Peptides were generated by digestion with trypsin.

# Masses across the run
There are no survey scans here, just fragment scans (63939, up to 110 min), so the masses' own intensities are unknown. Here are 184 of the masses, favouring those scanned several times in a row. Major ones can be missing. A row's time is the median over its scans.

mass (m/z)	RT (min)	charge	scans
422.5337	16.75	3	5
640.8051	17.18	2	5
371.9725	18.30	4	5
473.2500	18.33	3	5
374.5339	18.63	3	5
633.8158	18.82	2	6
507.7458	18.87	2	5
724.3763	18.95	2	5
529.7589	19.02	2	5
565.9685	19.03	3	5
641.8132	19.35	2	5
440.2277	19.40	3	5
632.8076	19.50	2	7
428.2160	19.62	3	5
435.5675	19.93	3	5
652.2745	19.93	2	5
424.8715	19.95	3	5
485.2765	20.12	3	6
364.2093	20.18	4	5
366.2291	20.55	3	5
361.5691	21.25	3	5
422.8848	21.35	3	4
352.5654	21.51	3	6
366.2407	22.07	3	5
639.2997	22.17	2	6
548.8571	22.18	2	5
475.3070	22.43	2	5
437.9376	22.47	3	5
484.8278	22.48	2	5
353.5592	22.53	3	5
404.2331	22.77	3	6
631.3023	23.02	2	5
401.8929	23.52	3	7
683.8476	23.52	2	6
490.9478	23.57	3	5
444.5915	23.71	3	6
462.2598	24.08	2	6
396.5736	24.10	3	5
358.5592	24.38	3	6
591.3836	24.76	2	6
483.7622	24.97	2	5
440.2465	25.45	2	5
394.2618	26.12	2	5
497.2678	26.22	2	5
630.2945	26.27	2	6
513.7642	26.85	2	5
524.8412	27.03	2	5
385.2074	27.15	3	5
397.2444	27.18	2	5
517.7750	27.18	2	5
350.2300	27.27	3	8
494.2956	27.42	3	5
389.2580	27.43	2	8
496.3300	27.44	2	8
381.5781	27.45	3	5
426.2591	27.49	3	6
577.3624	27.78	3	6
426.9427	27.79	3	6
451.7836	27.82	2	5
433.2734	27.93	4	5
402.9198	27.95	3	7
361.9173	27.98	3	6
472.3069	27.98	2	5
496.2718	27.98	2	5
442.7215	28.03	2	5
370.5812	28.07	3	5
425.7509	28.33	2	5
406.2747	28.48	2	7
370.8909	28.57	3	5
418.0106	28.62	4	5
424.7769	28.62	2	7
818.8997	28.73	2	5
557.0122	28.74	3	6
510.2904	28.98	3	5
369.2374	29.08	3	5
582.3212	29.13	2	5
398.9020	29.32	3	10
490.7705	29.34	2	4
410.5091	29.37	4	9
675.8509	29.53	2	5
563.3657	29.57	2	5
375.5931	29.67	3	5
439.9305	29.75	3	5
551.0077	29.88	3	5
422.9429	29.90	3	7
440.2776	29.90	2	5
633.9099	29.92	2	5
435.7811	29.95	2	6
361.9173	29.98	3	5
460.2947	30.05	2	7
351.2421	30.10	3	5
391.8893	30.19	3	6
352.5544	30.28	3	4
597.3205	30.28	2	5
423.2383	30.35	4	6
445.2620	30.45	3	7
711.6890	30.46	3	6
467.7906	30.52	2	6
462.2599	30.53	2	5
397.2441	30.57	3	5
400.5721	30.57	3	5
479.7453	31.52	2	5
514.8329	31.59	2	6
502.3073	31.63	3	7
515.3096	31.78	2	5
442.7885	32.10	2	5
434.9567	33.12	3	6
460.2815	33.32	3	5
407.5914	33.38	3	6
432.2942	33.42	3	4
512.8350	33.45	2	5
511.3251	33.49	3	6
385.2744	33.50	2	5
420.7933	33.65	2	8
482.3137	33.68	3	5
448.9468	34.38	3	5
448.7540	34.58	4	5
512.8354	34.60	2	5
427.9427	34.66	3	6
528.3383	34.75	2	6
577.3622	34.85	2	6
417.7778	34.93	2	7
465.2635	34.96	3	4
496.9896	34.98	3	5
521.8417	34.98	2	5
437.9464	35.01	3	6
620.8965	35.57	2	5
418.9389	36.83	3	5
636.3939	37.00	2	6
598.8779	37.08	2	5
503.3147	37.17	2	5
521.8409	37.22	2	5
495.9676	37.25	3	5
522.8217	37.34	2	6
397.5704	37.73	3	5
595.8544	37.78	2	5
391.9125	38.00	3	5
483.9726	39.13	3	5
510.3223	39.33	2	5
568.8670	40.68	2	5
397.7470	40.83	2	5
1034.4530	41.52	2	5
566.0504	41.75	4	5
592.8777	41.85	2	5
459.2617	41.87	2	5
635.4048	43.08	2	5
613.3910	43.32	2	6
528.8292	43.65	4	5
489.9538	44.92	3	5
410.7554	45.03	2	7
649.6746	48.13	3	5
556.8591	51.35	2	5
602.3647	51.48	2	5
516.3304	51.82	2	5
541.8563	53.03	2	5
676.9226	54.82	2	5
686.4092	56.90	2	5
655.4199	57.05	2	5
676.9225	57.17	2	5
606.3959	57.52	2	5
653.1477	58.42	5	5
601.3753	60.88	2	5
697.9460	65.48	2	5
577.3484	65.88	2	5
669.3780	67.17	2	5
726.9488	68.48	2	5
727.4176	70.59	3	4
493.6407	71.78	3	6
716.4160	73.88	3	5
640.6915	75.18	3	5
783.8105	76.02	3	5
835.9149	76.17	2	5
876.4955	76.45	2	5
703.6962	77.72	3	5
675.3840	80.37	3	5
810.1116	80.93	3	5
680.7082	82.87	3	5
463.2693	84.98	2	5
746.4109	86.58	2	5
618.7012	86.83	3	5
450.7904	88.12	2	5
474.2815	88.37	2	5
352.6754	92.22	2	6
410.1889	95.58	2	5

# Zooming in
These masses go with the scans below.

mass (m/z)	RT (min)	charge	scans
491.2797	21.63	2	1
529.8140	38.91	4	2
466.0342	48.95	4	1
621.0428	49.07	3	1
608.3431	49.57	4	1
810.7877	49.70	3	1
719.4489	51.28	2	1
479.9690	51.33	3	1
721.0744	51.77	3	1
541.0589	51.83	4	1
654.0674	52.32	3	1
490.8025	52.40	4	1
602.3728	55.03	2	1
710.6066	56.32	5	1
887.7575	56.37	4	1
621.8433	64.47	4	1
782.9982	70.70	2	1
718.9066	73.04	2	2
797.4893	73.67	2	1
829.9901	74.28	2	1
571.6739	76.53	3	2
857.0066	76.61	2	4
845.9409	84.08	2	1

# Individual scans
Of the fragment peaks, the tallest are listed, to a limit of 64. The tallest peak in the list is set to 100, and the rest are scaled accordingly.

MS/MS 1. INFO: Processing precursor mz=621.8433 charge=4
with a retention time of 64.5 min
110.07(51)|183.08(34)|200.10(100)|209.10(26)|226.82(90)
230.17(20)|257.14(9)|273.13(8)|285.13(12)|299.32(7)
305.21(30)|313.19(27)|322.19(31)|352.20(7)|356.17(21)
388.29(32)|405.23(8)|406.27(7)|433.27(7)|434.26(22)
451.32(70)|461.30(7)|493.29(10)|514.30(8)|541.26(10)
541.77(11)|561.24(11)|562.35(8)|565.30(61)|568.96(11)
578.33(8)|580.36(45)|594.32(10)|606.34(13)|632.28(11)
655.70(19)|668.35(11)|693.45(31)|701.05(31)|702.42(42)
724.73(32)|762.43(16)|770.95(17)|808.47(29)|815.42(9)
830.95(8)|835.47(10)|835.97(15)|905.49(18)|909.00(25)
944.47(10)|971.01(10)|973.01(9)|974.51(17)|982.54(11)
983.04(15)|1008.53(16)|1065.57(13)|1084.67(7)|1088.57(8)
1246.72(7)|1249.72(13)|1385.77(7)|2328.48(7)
Suggested sequence: AQIAHFFEHYK(tmtpro)DLEK(tmtpro) (99%)
Peak identities: [(200.10, "b2"), (451.32, "y1"), (110.07, "imm H"), (580.36, "y2"), (702.42, "y6++"), (183.08, "b2-NH3"), (724.73, "y12+++"), (693.45, "y3"), (701.05, "y11+++"), (322.19, "IAH internal"), (305.21, "whole tag"), (808.47, "y4"), (313.19, "b3"), (209.10, "AH internal"), (909.00, "y9++"), (356.17, "AHF internal"), (770.95, "y7++"), (762.43, "y13+++"), (1008.53, "b14-H2O++"), (983.04, "y10++ isotope"), (835.97, "y8++ isotope"), (606.34, "y9+++"), (285.13, "HF internal"), (982.54, "y10++"), (668.35, "b6"), (561.24, "HFFE internal"), (541.77, "b9++ isotope"), (541.26, "b9++"), (944.47, "b8"), (835.47, "y8++"), (257.14, "HF-CO internal"), (815.42, "b7"), (562.35, "y2-H2O"), (514.30, "y7+++")]

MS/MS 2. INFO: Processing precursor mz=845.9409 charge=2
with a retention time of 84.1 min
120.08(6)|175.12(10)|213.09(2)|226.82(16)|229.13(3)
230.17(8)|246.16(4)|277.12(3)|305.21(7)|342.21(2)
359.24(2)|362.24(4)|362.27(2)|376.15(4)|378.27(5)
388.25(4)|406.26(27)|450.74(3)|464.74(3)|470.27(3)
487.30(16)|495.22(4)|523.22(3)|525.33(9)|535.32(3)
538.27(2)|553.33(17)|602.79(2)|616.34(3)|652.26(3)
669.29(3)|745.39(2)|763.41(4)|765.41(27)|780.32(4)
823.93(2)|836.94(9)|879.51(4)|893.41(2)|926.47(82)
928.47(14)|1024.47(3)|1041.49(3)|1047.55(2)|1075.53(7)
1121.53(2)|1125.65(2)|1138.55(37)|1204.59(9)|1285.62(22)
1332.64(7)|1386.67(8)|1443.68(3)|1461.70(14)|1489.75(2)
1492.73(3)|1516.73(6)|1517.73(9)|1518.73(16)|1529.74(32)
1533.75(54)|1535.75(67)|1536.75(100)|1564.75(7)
Suggested sequence: (tmtpro)-TFPDYFEQLAR (99%)
Peak identities: [(926.47, "y7"), (1138.55, "y9"), (406.26, "b1"), (765.41, "b4"), (1285.62, "y10"), (553.33, "b2"), (487.30, "y4"), (928.47, "b5"), (175.12, "y1"), (836.94, "parent-H2O++"), (525.33, "a2"), (1204.59, "b7"), (1332.64, "b8"), (305.21, "whole tag"), (1075.53, "b6"), (120.08, "imm F"), (378.27, "a1"), (763.41, "y6"), (780.32, "PDYFEQ internal"), (376.15, "PDY internal"), (246.16, "y2"), (1024.47, "y8-NH3"), (535.32, "b2-H2O"), (616.34, "y5"), (652.26, "PDYFE internal"), (470.27, "y4-NH3"), (523.22, "FPDY internal"), (229.13, "y2-NH3"), (1041.49, "y8"), (277.12, "FE internal"), (213.09, "PD internal"), (359.24, "y3"), (1121.53, "y9-NH3"), (342.21, "y3-NH3"), (1047.55, "a6")]

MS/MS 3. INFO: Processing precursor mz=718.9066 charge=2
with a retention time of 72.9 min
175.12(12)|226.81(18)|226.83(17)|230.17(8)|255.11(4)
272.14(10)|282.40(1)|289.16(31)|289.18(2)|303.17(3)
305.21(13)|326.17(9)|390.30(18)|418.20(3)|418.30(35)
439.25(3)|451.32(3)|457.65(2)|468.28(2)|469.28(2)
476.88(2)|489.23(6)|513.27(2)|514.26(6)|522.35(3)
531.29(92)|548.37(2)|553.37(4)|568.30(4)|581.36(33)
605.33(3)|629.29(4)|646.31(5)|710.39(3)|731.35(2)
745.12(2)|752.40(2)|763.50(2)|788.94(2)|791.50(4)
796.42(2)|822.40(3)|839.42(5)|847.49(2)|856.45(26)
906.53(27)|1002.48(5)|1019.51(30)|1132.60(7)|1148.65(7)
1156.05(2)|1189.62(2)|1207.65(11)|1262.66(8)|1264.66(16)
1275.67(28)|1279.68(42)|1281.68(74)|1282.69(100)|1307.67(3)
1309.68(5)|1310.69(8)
Suggested sequence: (tmtpro)-IYPLDLENR (99%)
Peak identities: [(531.29, "y4"), (418.30, "b1"), (581.36, "b2"), (289.16, "y2"), (1019.51, "y8"), (906.53, "b5"), (856.45, "y7"), (390.30, "a1"), (305.21, "whole tag"), (175.12, "y1"), (272.14, "y2-NH3"), (326.17, "PLD internal"), (1148.65, "b7"), (489.23, "YPLD internal"), (514.26, "y4-NH3"), (839.42, "y7-NH3"), (646.31, "y5"), (1002.48, "y8-NH3"), (568.30, "PLDLE internal"), (791.50, "b4"), (553.37, "a2"), (629.29, "y5-NH3"), (439.25, "PLDL internal"), (710.39, "parent-NH3++"), (418.20, "y3"), (763.50, "a4"), (513.27, "y4-H2O")]

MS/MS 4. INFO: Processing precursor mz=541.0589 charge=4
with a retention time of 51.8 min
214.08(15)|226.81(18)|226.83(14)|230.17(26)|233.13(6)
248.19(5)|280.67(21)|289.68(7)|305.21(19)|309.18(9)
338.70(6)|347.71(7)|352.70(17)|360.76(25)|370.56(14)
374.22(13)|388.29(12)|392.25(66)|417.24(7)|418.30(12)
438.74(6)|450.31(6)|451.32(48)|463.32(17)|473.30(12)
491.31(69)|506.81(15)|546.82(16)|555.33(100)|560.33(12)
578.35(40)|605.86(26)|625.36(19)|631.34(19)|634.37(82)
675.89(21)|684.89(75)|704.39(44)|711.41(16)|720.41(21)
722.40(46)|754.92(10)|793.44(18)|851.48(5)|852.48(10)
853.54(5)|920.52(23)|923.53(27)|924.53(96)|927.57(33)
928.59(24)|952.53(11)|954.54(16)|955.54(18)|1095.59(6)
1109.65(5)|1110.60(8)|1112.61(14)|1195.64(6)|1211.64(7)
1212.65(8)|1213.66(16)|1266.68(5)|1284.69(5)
Suggested sequence: (tmtpro)-SVSGSATGTPYELRK(tmtpro) (99%)
Peak identities: [(555.33, "y6++"), (634.37, "y8++"), (684.89, "y9++"), (491.31, "b2"), (392.25, "b1"), (451.32, "y1"), (722.40, "b5"), (704.39, "b5-H2O"), (578.35, "b3"), (605.86, "y7++"), (360.76, "y3++"), (675.89, "y9-H2O++"), (720.41, "y10++"), (625.36, "y8-H2O++"), (305.21, "whole tag"), (793.44, "b6"), (463.32, "a2"), (711.41, "y10-H2O++"), (546.82, "y6-NH3++"), (506.81, "y5++"), (370.56, "y6+++"), (560.33, "b3-H2O"), (473.30, "b2-H2O"), (754.92, "y11-H2O++"), (1109.65, "y6")]

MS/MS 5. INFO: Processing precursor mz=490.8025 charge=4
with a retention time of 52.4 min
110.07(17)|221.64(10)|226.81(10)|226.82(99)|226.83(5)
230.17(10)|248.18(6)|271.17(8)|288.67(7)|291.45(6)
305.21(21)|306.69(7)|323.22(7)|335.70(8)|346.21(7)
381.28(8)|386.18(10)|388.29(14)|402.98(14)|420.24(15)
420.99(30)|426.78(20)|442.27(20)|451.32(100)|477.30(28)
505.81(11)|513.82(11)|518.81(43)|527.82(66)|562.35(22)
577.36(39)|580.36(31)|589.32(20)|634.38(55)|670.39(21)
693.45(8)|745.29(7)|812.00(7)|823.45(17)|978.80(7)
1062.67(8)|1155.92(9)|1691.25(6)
Suggested sequence: (tmtpro)-DK(tmtpro)TTVNLEK(tmtpro) (99%)
Peak identities: [(451.32, "y1"), (527.82, "b4++"), (634.38, "b6++"), (518.81, "b4-H2O++"), (577.36, "b5++"), (580.36, "y2"), (477.30, "b3++"), (562.35, "y2-H2O"), (305.21, "whole tag"), (426.78, "b2++"), (420.24, "b1"), (693.45, "y3")]

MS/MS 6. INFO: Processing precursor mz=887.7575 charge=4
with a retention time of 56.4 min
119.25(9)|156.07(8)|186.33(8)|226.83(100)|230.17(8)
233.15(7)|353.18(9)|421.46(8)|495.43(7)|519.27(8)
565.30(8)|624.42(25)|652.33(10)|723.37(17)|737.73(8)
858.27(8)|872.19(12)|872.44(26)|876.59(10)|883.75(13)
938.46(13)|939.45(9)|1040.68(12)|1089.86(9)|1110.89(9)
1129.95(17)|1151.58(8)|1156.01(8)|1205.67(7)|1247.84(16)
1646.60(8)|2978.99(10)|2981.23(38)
Suggested sequence: (tmtpro)-MESASQVESSEGTAVAK(tmtpro)PAPVK(tmtpro)K(tmtpro) (60%)
Peak identities: [(624.42, "y6++"), (723.37, "b4"), (1247.84, "y6"), (938.46, "b6"), (652.33, "b3"), (565.30, "b2")]

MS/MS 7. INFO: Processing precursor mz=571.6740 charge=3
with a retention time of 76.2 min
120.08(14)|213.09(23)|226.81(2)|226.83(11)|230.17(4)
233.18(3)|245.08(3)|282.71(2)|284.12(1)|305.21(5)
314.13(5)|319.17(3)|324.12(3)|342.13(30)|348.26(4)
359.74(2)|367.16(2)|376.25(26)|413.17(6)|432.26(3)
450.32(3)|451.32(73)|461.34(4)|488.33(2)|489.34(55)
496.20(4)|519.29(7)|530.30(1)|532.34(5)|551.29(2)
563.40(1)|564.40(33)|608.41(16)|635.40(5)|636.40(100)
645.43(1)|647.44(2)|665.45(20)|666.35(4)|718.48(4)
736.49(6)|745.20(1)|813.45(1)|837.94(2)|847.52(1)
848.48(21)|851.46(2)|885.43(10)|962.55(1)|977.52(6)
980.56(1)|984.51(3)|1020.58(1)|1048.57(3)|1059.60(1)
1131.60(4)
Suggested sequence: (tmtpro)-ALFPDEATLK(tmtpro) (99%)
Peak identities: [(636.40, "b3"), (451.32, "y1"), (489.34, "b2"), (564.40, "y2"), (342.13, "PDE internal"), (376.25, "b1"), (213.09, "PD internal"), (848.48, "b5"), (665.45, "y3"), (608.41, "a3"), (120.08, "imm F"), (736.49, "y4"), (977.52, "b6"), (413.17, "PDEA internal"), (305.21, "whole tag"), (718.48, "y4-H2O"), (1131.60, "b8-H2O"), (461.34, "a2"), (348.26, "a1"), (1048.57, "b7"), (324.12, "PDE-H2O internal"), (245.08, "DE internal"), (359.74, "y4-H2O++"), (647.44, "y3-H2O"), (282.71, "y2++"), (530.30, "y7-H2O++"), (980.56, "y6"), (962.55, "y6-H2O"), (1059.60, "y7-H2O"), (847.52, "y5-H2O")]

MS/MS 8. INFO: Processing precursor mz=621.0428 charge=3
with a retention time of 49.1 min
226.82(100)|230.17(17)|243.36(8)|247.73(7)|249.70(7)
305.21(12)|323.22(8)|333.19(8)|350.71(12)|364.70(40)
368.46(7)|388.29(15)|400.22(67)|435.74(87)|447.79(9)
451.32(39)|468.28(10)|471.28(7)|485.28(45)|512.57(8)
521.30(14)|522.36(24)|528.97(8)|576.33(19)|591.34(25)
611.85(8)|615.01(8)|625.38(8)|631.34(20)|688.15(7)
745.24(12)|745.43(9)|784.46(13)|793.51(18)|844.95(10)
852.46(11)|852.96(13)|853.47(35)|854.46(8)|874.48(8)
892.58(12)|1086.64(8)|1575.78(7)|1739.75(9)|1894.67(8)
Suggested sequence: (tmtpro)-TGGAHAAVVTAVAK(tmtpro) (99%)
Peak identities: [(435.74, "b7++"), (400.22, "b6++"), (485.28, "b8++"), (364.70, "b5++"), (451.32, "y1"), (591.34, "b4"), (522.36, "y2"), (576.33, "b10-H2O++"), (793.51, "y5"), (305.21, "whole tag"), (892.58, "y6"), (852.46, "b7-H2O"), (611.85, "b11-H2O++")]

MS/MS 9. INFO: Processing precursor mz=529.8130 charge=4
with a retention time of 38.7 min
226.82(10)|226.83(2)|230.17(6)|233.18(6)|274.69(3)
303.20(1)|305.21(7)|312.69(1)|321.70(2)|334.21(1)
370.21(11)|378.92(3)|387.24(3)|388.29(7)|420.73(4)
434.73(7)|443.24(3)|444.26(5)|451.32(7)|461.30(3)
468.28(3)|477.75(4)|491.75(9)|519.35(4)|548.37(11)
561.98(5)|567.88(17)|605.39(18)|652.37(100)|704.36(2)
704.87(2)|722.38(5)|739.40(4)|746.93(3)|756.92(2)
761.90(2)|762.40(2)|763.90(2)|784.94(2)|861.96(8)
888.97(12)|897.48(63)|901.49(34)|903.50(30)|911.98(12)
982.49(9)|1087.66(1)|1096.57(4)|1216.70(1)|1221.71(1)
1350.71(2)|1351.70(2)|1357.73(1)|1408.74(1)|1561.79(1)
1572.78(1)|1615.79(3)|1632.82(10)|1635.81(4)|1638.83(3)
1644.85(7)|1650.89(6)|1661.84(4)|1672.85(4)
Suggested sequence: (tmtpro)-YRDENPK(tmtpro)GPK(tmtpro) (99%)
Peak identities: [(605.39, "y3"), (567.88, "y5++"), (548.37, "y2"), (370.21, "b3++"), (491.75, "b5++"), (982.49, "b5"), (434.73, "b4++"), (305.21, "whole tag"), (451.32, "y1"), (722.38, "b3-NH3"), (519.35, "y4++"), (739.40, "b3"), (378.92, "y5+++"), (468.28, "b1"), (274.69, "y2++"), (746.93, "y8++"), (784.94, "b8++"), (312.69, "b2++"), (303.20, "y3++")]

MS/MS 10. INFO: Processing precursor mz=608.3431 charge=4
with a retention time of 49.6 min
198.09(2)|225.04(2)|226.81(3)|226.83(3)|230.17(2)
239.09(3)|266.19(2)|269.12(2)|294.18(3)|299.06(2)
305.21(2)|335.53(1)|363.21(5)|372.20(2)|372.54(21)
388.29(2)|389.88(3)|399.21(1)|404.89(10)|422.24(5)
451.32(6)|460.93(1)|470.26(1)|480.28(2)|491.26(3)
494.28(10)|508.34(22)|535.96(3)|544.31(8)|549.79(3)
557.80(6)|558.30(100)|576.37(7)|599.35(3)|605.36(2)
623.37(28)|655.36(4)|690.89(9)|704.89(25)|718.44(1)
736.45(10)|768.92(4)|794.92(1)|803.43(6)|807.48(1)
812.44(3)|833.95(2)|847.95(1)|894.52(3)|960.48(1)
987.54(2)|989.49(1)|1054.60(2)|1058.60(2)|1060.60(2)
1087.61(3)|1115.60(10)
Suggested sequence: (tmtpro)-RFNHGAQPPVQSALDGK(tmtpro) (99%)
Peak identities: [(558.30, "b7++"), (623.37, "y3"), (704.89, "b10++"), (508.34, "y2"), (372.54, "b7+++"), (494.28, "b6++"), (404.89, "b8+++"), (1115.60, "b7"), (736.45, "y4"), (451.32, "y1"), (803.43, "b12-H2O++"), (422.24, "QPPV internal"), (655.36, "b9++"), (768.92, "b11++"), (294.18, "PPV internal"), (894.52, "y6"), (549.79, "b7-NH3++"), (1087.61, "a7"), (812.44, "b12++"), (605.36, "y3-H2O"), (305.21, "whole tag"), (987.54, "b6"), (807.48, "y5"), (847.95, "b13++"), (470.26, "b10+++"), (718.44, "y4-H2O")]

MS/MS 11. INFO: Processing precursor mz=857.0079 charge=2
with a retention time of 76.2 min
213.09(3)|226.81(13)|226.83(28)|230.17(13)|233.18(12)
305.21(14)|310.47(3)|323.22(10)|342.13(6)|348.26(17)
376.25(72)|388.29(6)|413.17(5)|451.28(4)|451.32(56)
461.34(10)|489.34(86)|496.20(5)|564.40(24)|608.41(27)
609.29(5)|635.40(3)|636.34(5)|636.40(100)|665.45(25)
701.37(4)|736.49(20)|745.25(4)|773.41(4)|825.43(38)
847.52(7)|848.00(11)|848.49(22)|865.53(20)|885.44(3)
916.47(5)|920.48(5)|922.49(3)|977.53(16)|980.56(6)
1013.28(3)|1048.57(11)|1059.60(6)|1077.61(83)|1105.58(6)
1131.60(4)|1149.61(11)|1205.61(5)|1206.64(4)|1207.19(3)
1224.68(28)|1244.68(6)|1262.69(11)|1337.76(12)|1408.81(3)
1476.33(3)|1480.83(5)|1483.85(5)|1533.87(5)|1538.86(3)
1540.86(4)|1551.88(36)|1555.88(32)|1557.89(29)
The same neutral mass as scan 7, at another charge and at about the same time. Shared peaks include that scan's b5, b6, b7, y1, y2, y3, y4 and y6.
Suggested sequence: (tmtpro)-ALFPDEATLK(tmtpro) (99%)
Peak identities: [(636.40, "b3"), (489.34, "b2"), (1077.61, "y7"), (376.25, "b1"), (451.32, "y1"), (1224.68, "y8"), (608.41, "a3"), (665.45, "y3"), (564.40, "y2"), (848.49, "b5"), (865.53, "y5"), (736.49, "y4"), (348.26, "a1"), (977.53, "b6"), (305.21, "whole tag"), (1337.76, "y9"), (1149.61, "b8"), (1262.69, "b9"), (848.00, "parent-H2O++"), (1048.57, "b7"), (461.34, "a2"), (847.52, "y5-H2O"), (980.56, "y6"), (342.13, "PDE internal"), (1059.60, "y7-H2O"), (1244.68, "b9-H2O"), (413.17, "PDEA internal"), (1131.60, "b8-H2O"), (213.09, "PD internal")]

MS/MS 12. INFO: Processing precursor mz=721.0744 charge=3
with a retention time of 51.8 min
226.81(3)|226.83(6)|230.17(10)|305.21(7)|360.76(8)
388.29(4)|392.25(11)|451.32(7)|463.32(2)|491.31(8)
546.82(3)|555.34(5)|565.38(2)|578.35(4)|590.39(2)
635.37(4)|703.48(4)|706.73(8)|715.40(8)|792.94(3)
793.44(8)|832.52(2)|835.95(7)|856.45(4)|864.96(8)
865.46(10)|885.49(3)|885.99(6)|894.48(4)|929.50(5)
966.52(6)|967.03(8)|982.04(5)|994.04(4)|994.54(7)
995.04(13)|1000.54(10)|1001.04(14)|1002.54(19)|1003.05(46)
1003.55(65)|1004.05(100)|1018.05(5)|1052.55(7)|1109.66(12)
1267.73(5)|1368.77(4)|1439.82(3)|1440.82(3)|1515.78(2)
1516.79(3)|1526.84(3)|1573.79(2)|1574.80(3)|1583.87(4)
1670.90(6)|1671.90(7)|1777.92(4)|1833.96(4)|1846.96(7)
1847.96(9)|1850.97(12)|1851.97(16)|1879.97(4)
The same neutral mass as scan 4, in a different charge state and at about the same time. The peaks in common include that scan's b1, b2, b3, b6, y1, y3++, y6 and y6++.
Suggested sequence: (tmtpro)-SVSGSATGTPYELRK(tmtpro) (99%)
Peak identities: [(1109.66, "y6"), (392.25, "b1"), (360.76, "y3++"), (491.31, "b2"), (715.40, "parent-NH3+++"), (793.44, "b6"), (451.32, "y1"), (305.21, "whole tag"), (835.95, "y13++"), (1052.55, "b9"), (1671.90, "y13 isotope"), (885.99, "y14++ isotope"), (1670.90, "y13"), (555.34, "y6++"), (1267.73, "y8"), (578.35, "b3"), (1368.77, "y9"), (894.48, "b7"), (703.48, "y3-NH3"), (1583.87, "y12"), (635.37, "b4"), (546.82, "y6-NH3++"), (885.49, "y14++"), (1440.82, "y10 isotope"), (1439.82, "y10"), (1526.84, "y11"), (832.52, "y4-NH3"), (463.32, "a2"), (590.39, "y2-NH3")]

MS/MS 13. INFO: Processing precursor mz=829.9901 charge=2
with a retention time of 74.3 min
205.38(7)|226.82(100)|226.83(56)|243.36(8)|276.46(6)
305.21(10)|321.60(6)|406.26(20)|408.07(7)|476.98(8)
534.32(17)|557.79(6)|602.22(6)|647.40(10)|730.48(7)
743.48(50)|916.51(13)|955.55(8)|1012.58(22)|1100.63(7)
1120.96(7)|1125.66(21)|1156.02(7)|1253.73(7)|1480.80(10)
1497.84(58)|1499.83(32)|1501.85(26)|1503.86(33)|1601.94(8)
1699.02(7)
Suggested sequence: (tmtpro)-TQLGPDAIILSAR (99%)
Peak identities: [(743.48, "y7"), (1012.58, "y10"), (1125.66, "y11"), (406.26, "b1"), (534.32, "b2"), (916.51, "b6"), (305.21, "whole tag"), (647.40, "b3"), (955.55, "y9"), (1253.73, "y12"), (1100.63, "b8")]

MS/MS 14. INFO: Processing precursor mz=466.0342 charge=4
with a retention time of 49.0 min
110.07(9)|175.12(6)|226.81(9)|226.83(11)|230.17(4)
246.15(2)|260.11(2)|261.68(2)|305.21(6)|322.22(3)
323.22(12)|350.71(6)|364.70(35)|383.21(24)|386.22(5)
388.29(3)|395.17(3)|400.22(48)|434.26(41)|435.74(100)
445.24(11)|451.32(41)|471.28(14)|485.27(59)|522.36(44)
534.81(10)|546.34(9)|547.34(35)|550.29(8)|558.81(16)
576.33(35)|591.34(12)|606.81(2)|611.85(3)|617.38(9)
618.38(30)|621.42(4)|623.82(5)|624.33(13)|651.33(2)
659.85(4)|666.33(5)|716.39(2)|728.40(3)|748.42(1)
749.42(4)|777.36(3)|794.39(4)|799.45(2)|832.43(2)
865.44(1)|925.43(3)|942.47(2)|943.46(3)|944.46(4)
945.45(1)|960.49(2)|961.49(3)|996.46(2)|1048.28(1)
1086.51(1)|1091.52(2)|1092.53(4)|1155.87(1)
The same neutral mass as scan 8, in a different charge state and at about the same time. The peaks in common include scan 8's b4, b5++, b6++, b7++, b8++, y1 and y2.
Suggested sequence: (tmtpro)-TGGAHAAVVTAVAK(tmtpro) (99%)
Peak identities: [(435.74, "b7++"), (485.27, "b8++"), (400.22, "b6++"), (522.36, "y2"), (451.32, "y1"), (576.33, "b10-H2O++"), (364.70, "b5++"), (591.34, "b4"), (534.81, "b9++"), (110.07, "imm H"), (305.21, "whole tag"), (621.42, "y3"), (728.40, "b5"), (611.85, "b11-H2O++"), (261.68, "y2++")]

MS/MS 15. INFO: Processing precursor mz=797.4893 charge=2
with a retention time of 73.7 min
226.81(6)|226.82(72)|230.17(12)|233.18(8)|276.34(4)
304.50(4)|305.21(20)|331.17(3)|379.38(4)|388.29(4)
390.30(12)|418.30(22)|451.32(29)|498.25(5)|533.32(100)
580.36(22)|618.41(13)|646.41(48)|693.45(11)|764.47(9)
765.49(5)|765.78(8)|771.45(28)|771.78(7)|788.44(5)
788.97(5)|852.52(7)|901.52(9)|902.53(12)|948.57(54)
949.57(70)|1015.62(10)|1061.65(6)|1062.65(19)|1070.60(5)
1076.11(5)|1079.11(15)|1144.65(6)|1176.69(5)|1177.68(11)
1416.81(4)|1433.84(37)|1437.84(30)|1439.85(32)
Suggested sequence: (tmtpro)-IDIPSAIEK(tmtpro) (99%)
Peak identities: [(533.32, "b2"), (948.57, "y6"), (646.41, "b3"), (451.32, "y1"), (418.30, "b1"), (580.36, "y2"), (305.21, "whole tag"), (618.41, "a3"), (390.30, "a1"), (693.45, "y3"), (901.52, "b6"), (1061.65, "y7"), (788.97, "parent-NH3++"), (1176.69, "y8"), (498.25, "PSAIE internal")]

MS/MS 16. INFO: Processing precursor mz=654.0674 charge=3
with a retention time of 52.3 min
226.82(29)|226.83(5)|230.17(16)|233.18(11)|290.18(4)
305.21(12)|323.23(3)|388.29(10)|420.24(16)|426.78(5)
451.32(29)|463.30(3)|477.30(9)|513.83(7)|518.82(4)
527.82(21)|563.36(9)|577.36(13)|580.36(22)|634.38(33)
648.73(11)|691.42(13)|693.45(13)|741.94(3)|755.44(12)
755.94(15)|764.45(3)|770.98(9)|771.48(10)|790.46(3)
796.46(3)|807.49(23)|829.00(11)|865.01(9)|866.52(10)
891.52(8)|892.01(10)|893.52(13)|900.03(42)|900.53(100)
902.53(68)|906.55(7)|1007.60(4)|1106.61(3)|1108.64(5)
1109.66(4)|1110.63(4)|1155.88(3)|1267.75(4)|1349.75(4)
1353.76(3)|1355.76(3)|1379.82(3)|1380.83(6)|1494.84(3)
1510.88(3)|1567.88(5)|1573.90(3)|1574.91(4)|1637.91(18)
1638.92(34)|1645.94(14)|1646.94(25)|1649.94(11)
Same neutral mass as scan 5, at another charge and at about the same time. Recurring here: that scan's b2++, b3++, b4++, b5++, b6++, y1, y2 and y3.
Suggested sequence: (tmtpro)-DK(tmtpro)TTVNLEK(tmtpro) (99%)
Peak identities: [(634.38, "b6++"), (451.32, "y1"), (807.49, "y4"), (580.36, "y2"), (527.82, "b4++"), (420.24, "b1"), (755.94, "b8++ isotope"), (577.36, "b5++"), (693.45, "y3"), (305.21, "whole tag"), (755.44, "b8++"), (770.98, "y8++"), (477.30, "b3++"), (906.55, "y5"), (1380.83, "b7"), (1108.64, "y7"), (426.78, "b2++"), (1267.75, "b6"), (1007.60, "y6"), (518.82, "b4-H2O++"), (790.46, "y4-NH3")]

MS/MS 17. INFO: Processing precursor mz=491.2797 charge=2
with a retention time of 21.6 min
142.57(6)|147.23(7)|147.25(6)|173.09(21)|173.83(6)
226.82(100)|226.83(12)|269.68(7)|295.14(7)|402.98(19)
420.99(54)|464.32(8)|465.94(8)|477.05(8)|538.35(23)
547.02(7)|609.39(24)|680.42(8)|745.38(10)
Suggested sequence: no confident match

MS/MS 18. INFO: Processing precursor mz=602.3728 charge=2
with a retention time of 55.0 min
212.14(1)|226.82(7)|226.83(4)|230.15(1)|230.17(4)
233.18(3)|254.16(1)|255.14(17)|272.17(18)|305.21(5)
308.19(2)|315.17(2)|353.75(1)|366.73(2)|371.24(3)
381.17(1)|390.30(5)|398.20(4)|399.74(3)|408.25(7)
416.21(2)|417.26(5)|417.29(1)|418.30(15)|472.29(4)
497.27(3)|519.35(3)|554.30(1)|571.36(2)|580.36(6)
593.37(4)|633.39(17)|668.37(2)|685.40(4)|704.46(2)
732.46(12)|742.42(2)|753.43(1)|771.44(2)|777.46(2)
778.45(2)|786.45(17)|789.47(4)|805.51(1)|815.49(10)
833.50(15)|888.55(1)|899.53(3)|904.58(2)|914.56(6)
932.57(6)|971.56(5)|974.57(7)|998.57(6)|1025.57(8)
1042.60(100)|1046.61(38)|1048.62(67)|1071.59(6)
Suggested sequence: (tmtpro)-ITNVTVPR (99%)
Peak identities: [(272.17, "y2"), (255.14, "y2-NH3"), (633.39, "b3"), (786.45, "y7"), (418.30, "b1"), (833.50, "b5"), (732.46, "b4"), (815.49, "b5-H2O"), (932.57, "b6"), (914.56, "b6-H2O"), (390.30, "a1"), (305.21, "whole tag"), (593.37, "parent-H2O++"), (685.40, "y6"), (472.29, "y4"), (519.35, "b2"), (371.24, "y3"), (704.46, "a4"), (315.17, "TNV internal"), (668.37, "y6-NH3"), (571.36, "y5"), (416.21, "TNVT internal"), (904.58, "a6"), (254.16, "y2-H2O"), (805.51, "a5")]

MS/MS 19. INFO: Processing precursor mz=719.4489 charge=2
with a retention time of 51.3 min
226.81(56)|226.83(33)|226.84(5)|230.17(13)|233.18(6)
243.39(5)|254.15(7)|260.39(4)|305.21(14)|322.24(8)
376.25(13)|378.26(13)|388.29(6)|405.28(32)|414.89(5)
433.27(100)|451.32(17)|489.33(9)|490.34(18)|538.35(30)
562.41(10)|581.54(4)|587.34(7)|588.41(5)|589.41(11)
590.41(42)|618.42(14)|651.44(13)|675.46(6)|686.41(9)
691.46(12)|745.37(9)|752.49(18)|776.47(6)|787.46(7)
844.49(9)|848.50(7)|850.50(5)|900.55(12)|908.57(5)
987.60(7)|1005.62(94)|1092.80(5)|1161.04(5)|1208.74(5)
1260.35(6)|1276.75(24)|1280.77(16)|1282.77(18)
Suggested sequence: (tmtpro)-QPGVTISK(tmtpro) (99%)
Peak identities: [(433.27, "b1"), (1005.62, "y7"), (405.28, "a1"), (538.35, "y2"), (752.49, "y4"), (451.32, "y1"), (305.21, "whole tag"), (651.44, "y3"), (900.55, "b6"), (686.41, "b4"), (787.46, "b5"), (587.34, "b3"), (254.15, "PGV internal"), (908.57, "y6")]

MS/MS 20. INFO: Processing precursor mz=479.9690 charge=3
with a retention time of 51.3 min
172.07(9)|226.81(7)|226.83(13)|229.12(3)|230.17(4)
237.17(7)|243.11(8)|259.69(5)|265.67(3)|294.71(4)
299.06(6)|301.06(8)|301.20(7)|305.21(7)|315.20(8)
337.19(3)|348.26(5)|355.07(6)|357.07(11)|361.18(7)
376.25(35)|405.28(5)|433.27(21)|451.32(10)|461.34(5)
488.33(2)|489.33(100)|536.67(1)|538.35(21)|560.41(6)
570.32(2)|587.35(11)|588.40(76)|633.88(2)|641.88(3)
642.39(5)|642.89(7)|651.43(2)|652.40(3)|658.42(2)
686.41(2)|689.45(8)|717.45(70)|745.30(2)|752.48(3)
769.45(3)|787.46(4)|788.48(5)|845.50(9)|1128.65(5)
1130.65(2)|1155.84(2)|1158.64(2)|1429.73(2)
The same neutral mass as scan 19, at another charge and at about the same time. Recurring here: that scan's b1, b3, b4, b5, y1, y2, y3 and y4.
Suggested sequence: (tmtpro)-QPGVTISK(tmtpro) (90%)
Peak identities: [(538.35, "y2"), (433.27, "b1"), (587.35, "b3"), (451.32, "y1"), (305.21, "whole tag"), (405.28, "a1"), (787.46, "b5"), (752.48, "y4"), (769.45, "b5-H2O"), (658.42, "a4"), (686.41, "b4"), (570.32, "b3-NH3"), (651.43, "y3")]

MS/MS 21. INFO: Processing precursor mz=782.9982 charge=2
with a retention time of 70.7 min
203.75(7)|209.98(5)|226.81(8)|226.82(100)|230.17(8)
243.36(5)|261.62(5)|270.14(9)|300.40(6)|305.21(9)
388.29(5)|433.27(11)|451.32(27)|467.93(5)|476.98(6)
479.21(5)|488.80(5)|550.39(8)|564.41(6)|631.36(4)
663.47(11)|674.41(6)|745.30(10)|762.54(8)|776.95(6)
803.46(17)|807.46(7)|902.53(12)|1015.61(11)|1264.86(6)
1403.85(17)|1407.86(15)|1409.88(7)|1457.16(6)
Suggested sequence: (tmtpro)-QAGIEVLVK(tmtpro) (99%)
Peak identities: [(451.32, "y1"), (803.46, "b5"), (902.53, "b6"), (1015.61, "b7"), (433.27, "b1"), (663.47, "y3"), (305.21, "whole tag"), (762.54, "y4"), (550.39, "y2"), (674.41, "b4")]

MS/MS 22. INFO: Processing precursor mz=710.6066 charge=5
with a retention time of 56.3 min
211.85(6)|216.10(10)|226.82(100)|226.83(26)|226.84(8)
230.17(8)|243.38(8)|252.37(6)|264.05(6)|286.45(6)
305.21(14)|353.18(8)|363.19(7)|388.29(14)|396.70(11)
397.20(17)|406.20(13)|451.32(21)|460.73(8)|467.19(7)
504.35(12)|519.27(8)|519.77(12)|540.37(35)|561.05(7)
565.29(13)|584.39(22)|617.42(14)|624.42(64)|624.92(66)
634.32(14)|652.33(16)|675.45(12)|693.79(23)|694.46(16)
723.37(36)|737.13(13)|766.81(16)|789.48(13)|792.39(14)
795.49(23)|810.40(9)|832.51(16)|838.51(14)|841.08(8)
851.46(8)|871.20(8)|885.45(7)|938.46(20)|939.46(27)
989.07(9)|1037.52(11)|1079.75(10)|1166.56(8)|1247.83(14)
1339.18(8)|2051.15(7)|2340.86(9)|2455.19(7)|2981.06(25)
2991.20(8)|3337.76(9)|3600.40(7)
Suggested sequence: (tmtpro)-MESASQVESSEGTAVAK(tmtpro)PAPVK(tmtpro)K(tmtpro) selected as M+1 (99%)
Peak identities: [(624.92, "y6++ isotope"), (624.42, "y6++"), (723.37, "b4"), (540.37, "y4++"), (939.46, "b6 isotope"), (693.79, "y12+++"), (584.39, "y8+++"), (451.32, "y1"), (938.46, "b6"), (652.33, "b3"), (617.42, "y9+++"), (305.21, "whole tag"), (1247.83, "y6"), (792.39, "b5-H2O"), (634.32, "b3-H2O"), (565.29, "b2"), (1037.52, "b7"), (1079.75, "y4"), (810.40, "b5"), (1166.56, "b8")]

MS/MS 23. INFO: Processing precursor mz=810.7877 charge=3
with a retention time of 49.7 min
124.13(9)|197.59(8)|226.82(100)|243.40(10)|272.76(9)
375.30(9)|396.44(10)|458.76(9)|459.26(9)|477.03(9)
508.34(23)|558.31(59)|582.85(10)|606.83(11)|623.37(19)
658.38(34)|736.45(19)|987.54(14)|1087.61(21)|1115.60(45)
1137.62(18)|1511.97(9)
The same neutral mass as scan 10, in a different charge state and at about the same time. Shared peaks include scan 10's b6, b7, b7++, y2, y3 and y4.
Suggested sequence: (tmtpro)-RFNHGAQPPVQSALDGK(tmtpro) (90%)
Peak identities: [(558.31, "b7++"), (1115.60, "b7"), (658.38, "y10++"), (508.34, "y2"), (1087.61, "a7"), (623.37, "y3"), (736.45, "y4"), (987.54, "b6"), (606.83, "b8++"), (459.26, "b5++ isotope"), (458.76, "b5++")]

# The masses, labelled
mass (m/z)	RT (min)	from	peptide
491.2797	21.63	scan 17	unknown
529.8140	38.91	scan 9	(tmtpro)-YRDENPK(tmtpro)GPK(tmtpro)
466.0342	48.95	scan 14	(tmtpro)-TGGAHAAVVTAVAK(tmtpro)
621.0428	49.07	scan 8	(tmtpro)-TGGAHAAVVTAVAK(tmtpro)
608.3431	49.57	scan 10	(tmtpro)-RFNHGAQPPVQSALDGK(tmtpro)
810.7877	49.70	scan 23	(tmtpro)-RFNHGAQPPVQSALDGK(tmtpro)
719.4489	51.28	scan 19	(tmtpro)-QPGVTISK(tmtpro)
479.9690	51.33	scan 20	(tmtpro)-QPGVTISK(tmtpro)
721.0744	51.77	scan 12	(tmtpro)-SVSGSATGTPYELRK(tmtpro)
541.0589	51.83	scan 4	(tmtpro)-SVSGSATGTPYELRK(tmtpro)
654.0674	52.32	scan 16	(tmtpro)-DK(tmtpro)TTVNLEK(tmtpro)
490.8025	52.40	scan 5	(tmtpro)-DK(tmtpro)TTVNLEK(tmtpro)
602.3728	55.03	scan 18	(tmtpro)-ITNVTVPR
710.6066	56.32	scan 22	(tmtpro)-MESASQVESSEGTAVAK(tmtpro)PAPVK(tmtpro)K(tmtpro) selected as M+1
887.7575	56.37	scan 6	(tmtpro)-MESASQVESSEGTAVAK(tmtpro)PAPVK(tmtpro)K(tmtpro) (uncertain)
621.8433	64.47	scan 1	AQIAHFFEHYK(tmtpro)DLEK(tmtpro)
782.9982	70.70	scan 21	(tmtpro)-QAGIEVLVK(tmtpro)
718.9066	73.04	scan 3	(tmtpro)-IYPLDLENR
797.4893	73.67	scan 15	(tmtpro)-IDIPSAIEK(tmtpro)
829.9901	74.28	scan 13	(tmtpro)-TQLGPDAIILSAR
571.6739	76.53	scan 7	(tmtpro)-ALFPDEATLK(tmtpro)
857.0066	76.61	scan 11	(tmtpro)-ALFPDEATLK(tmtpro)
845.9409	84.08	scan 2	(tmtpro)-TFPDYFEQLAR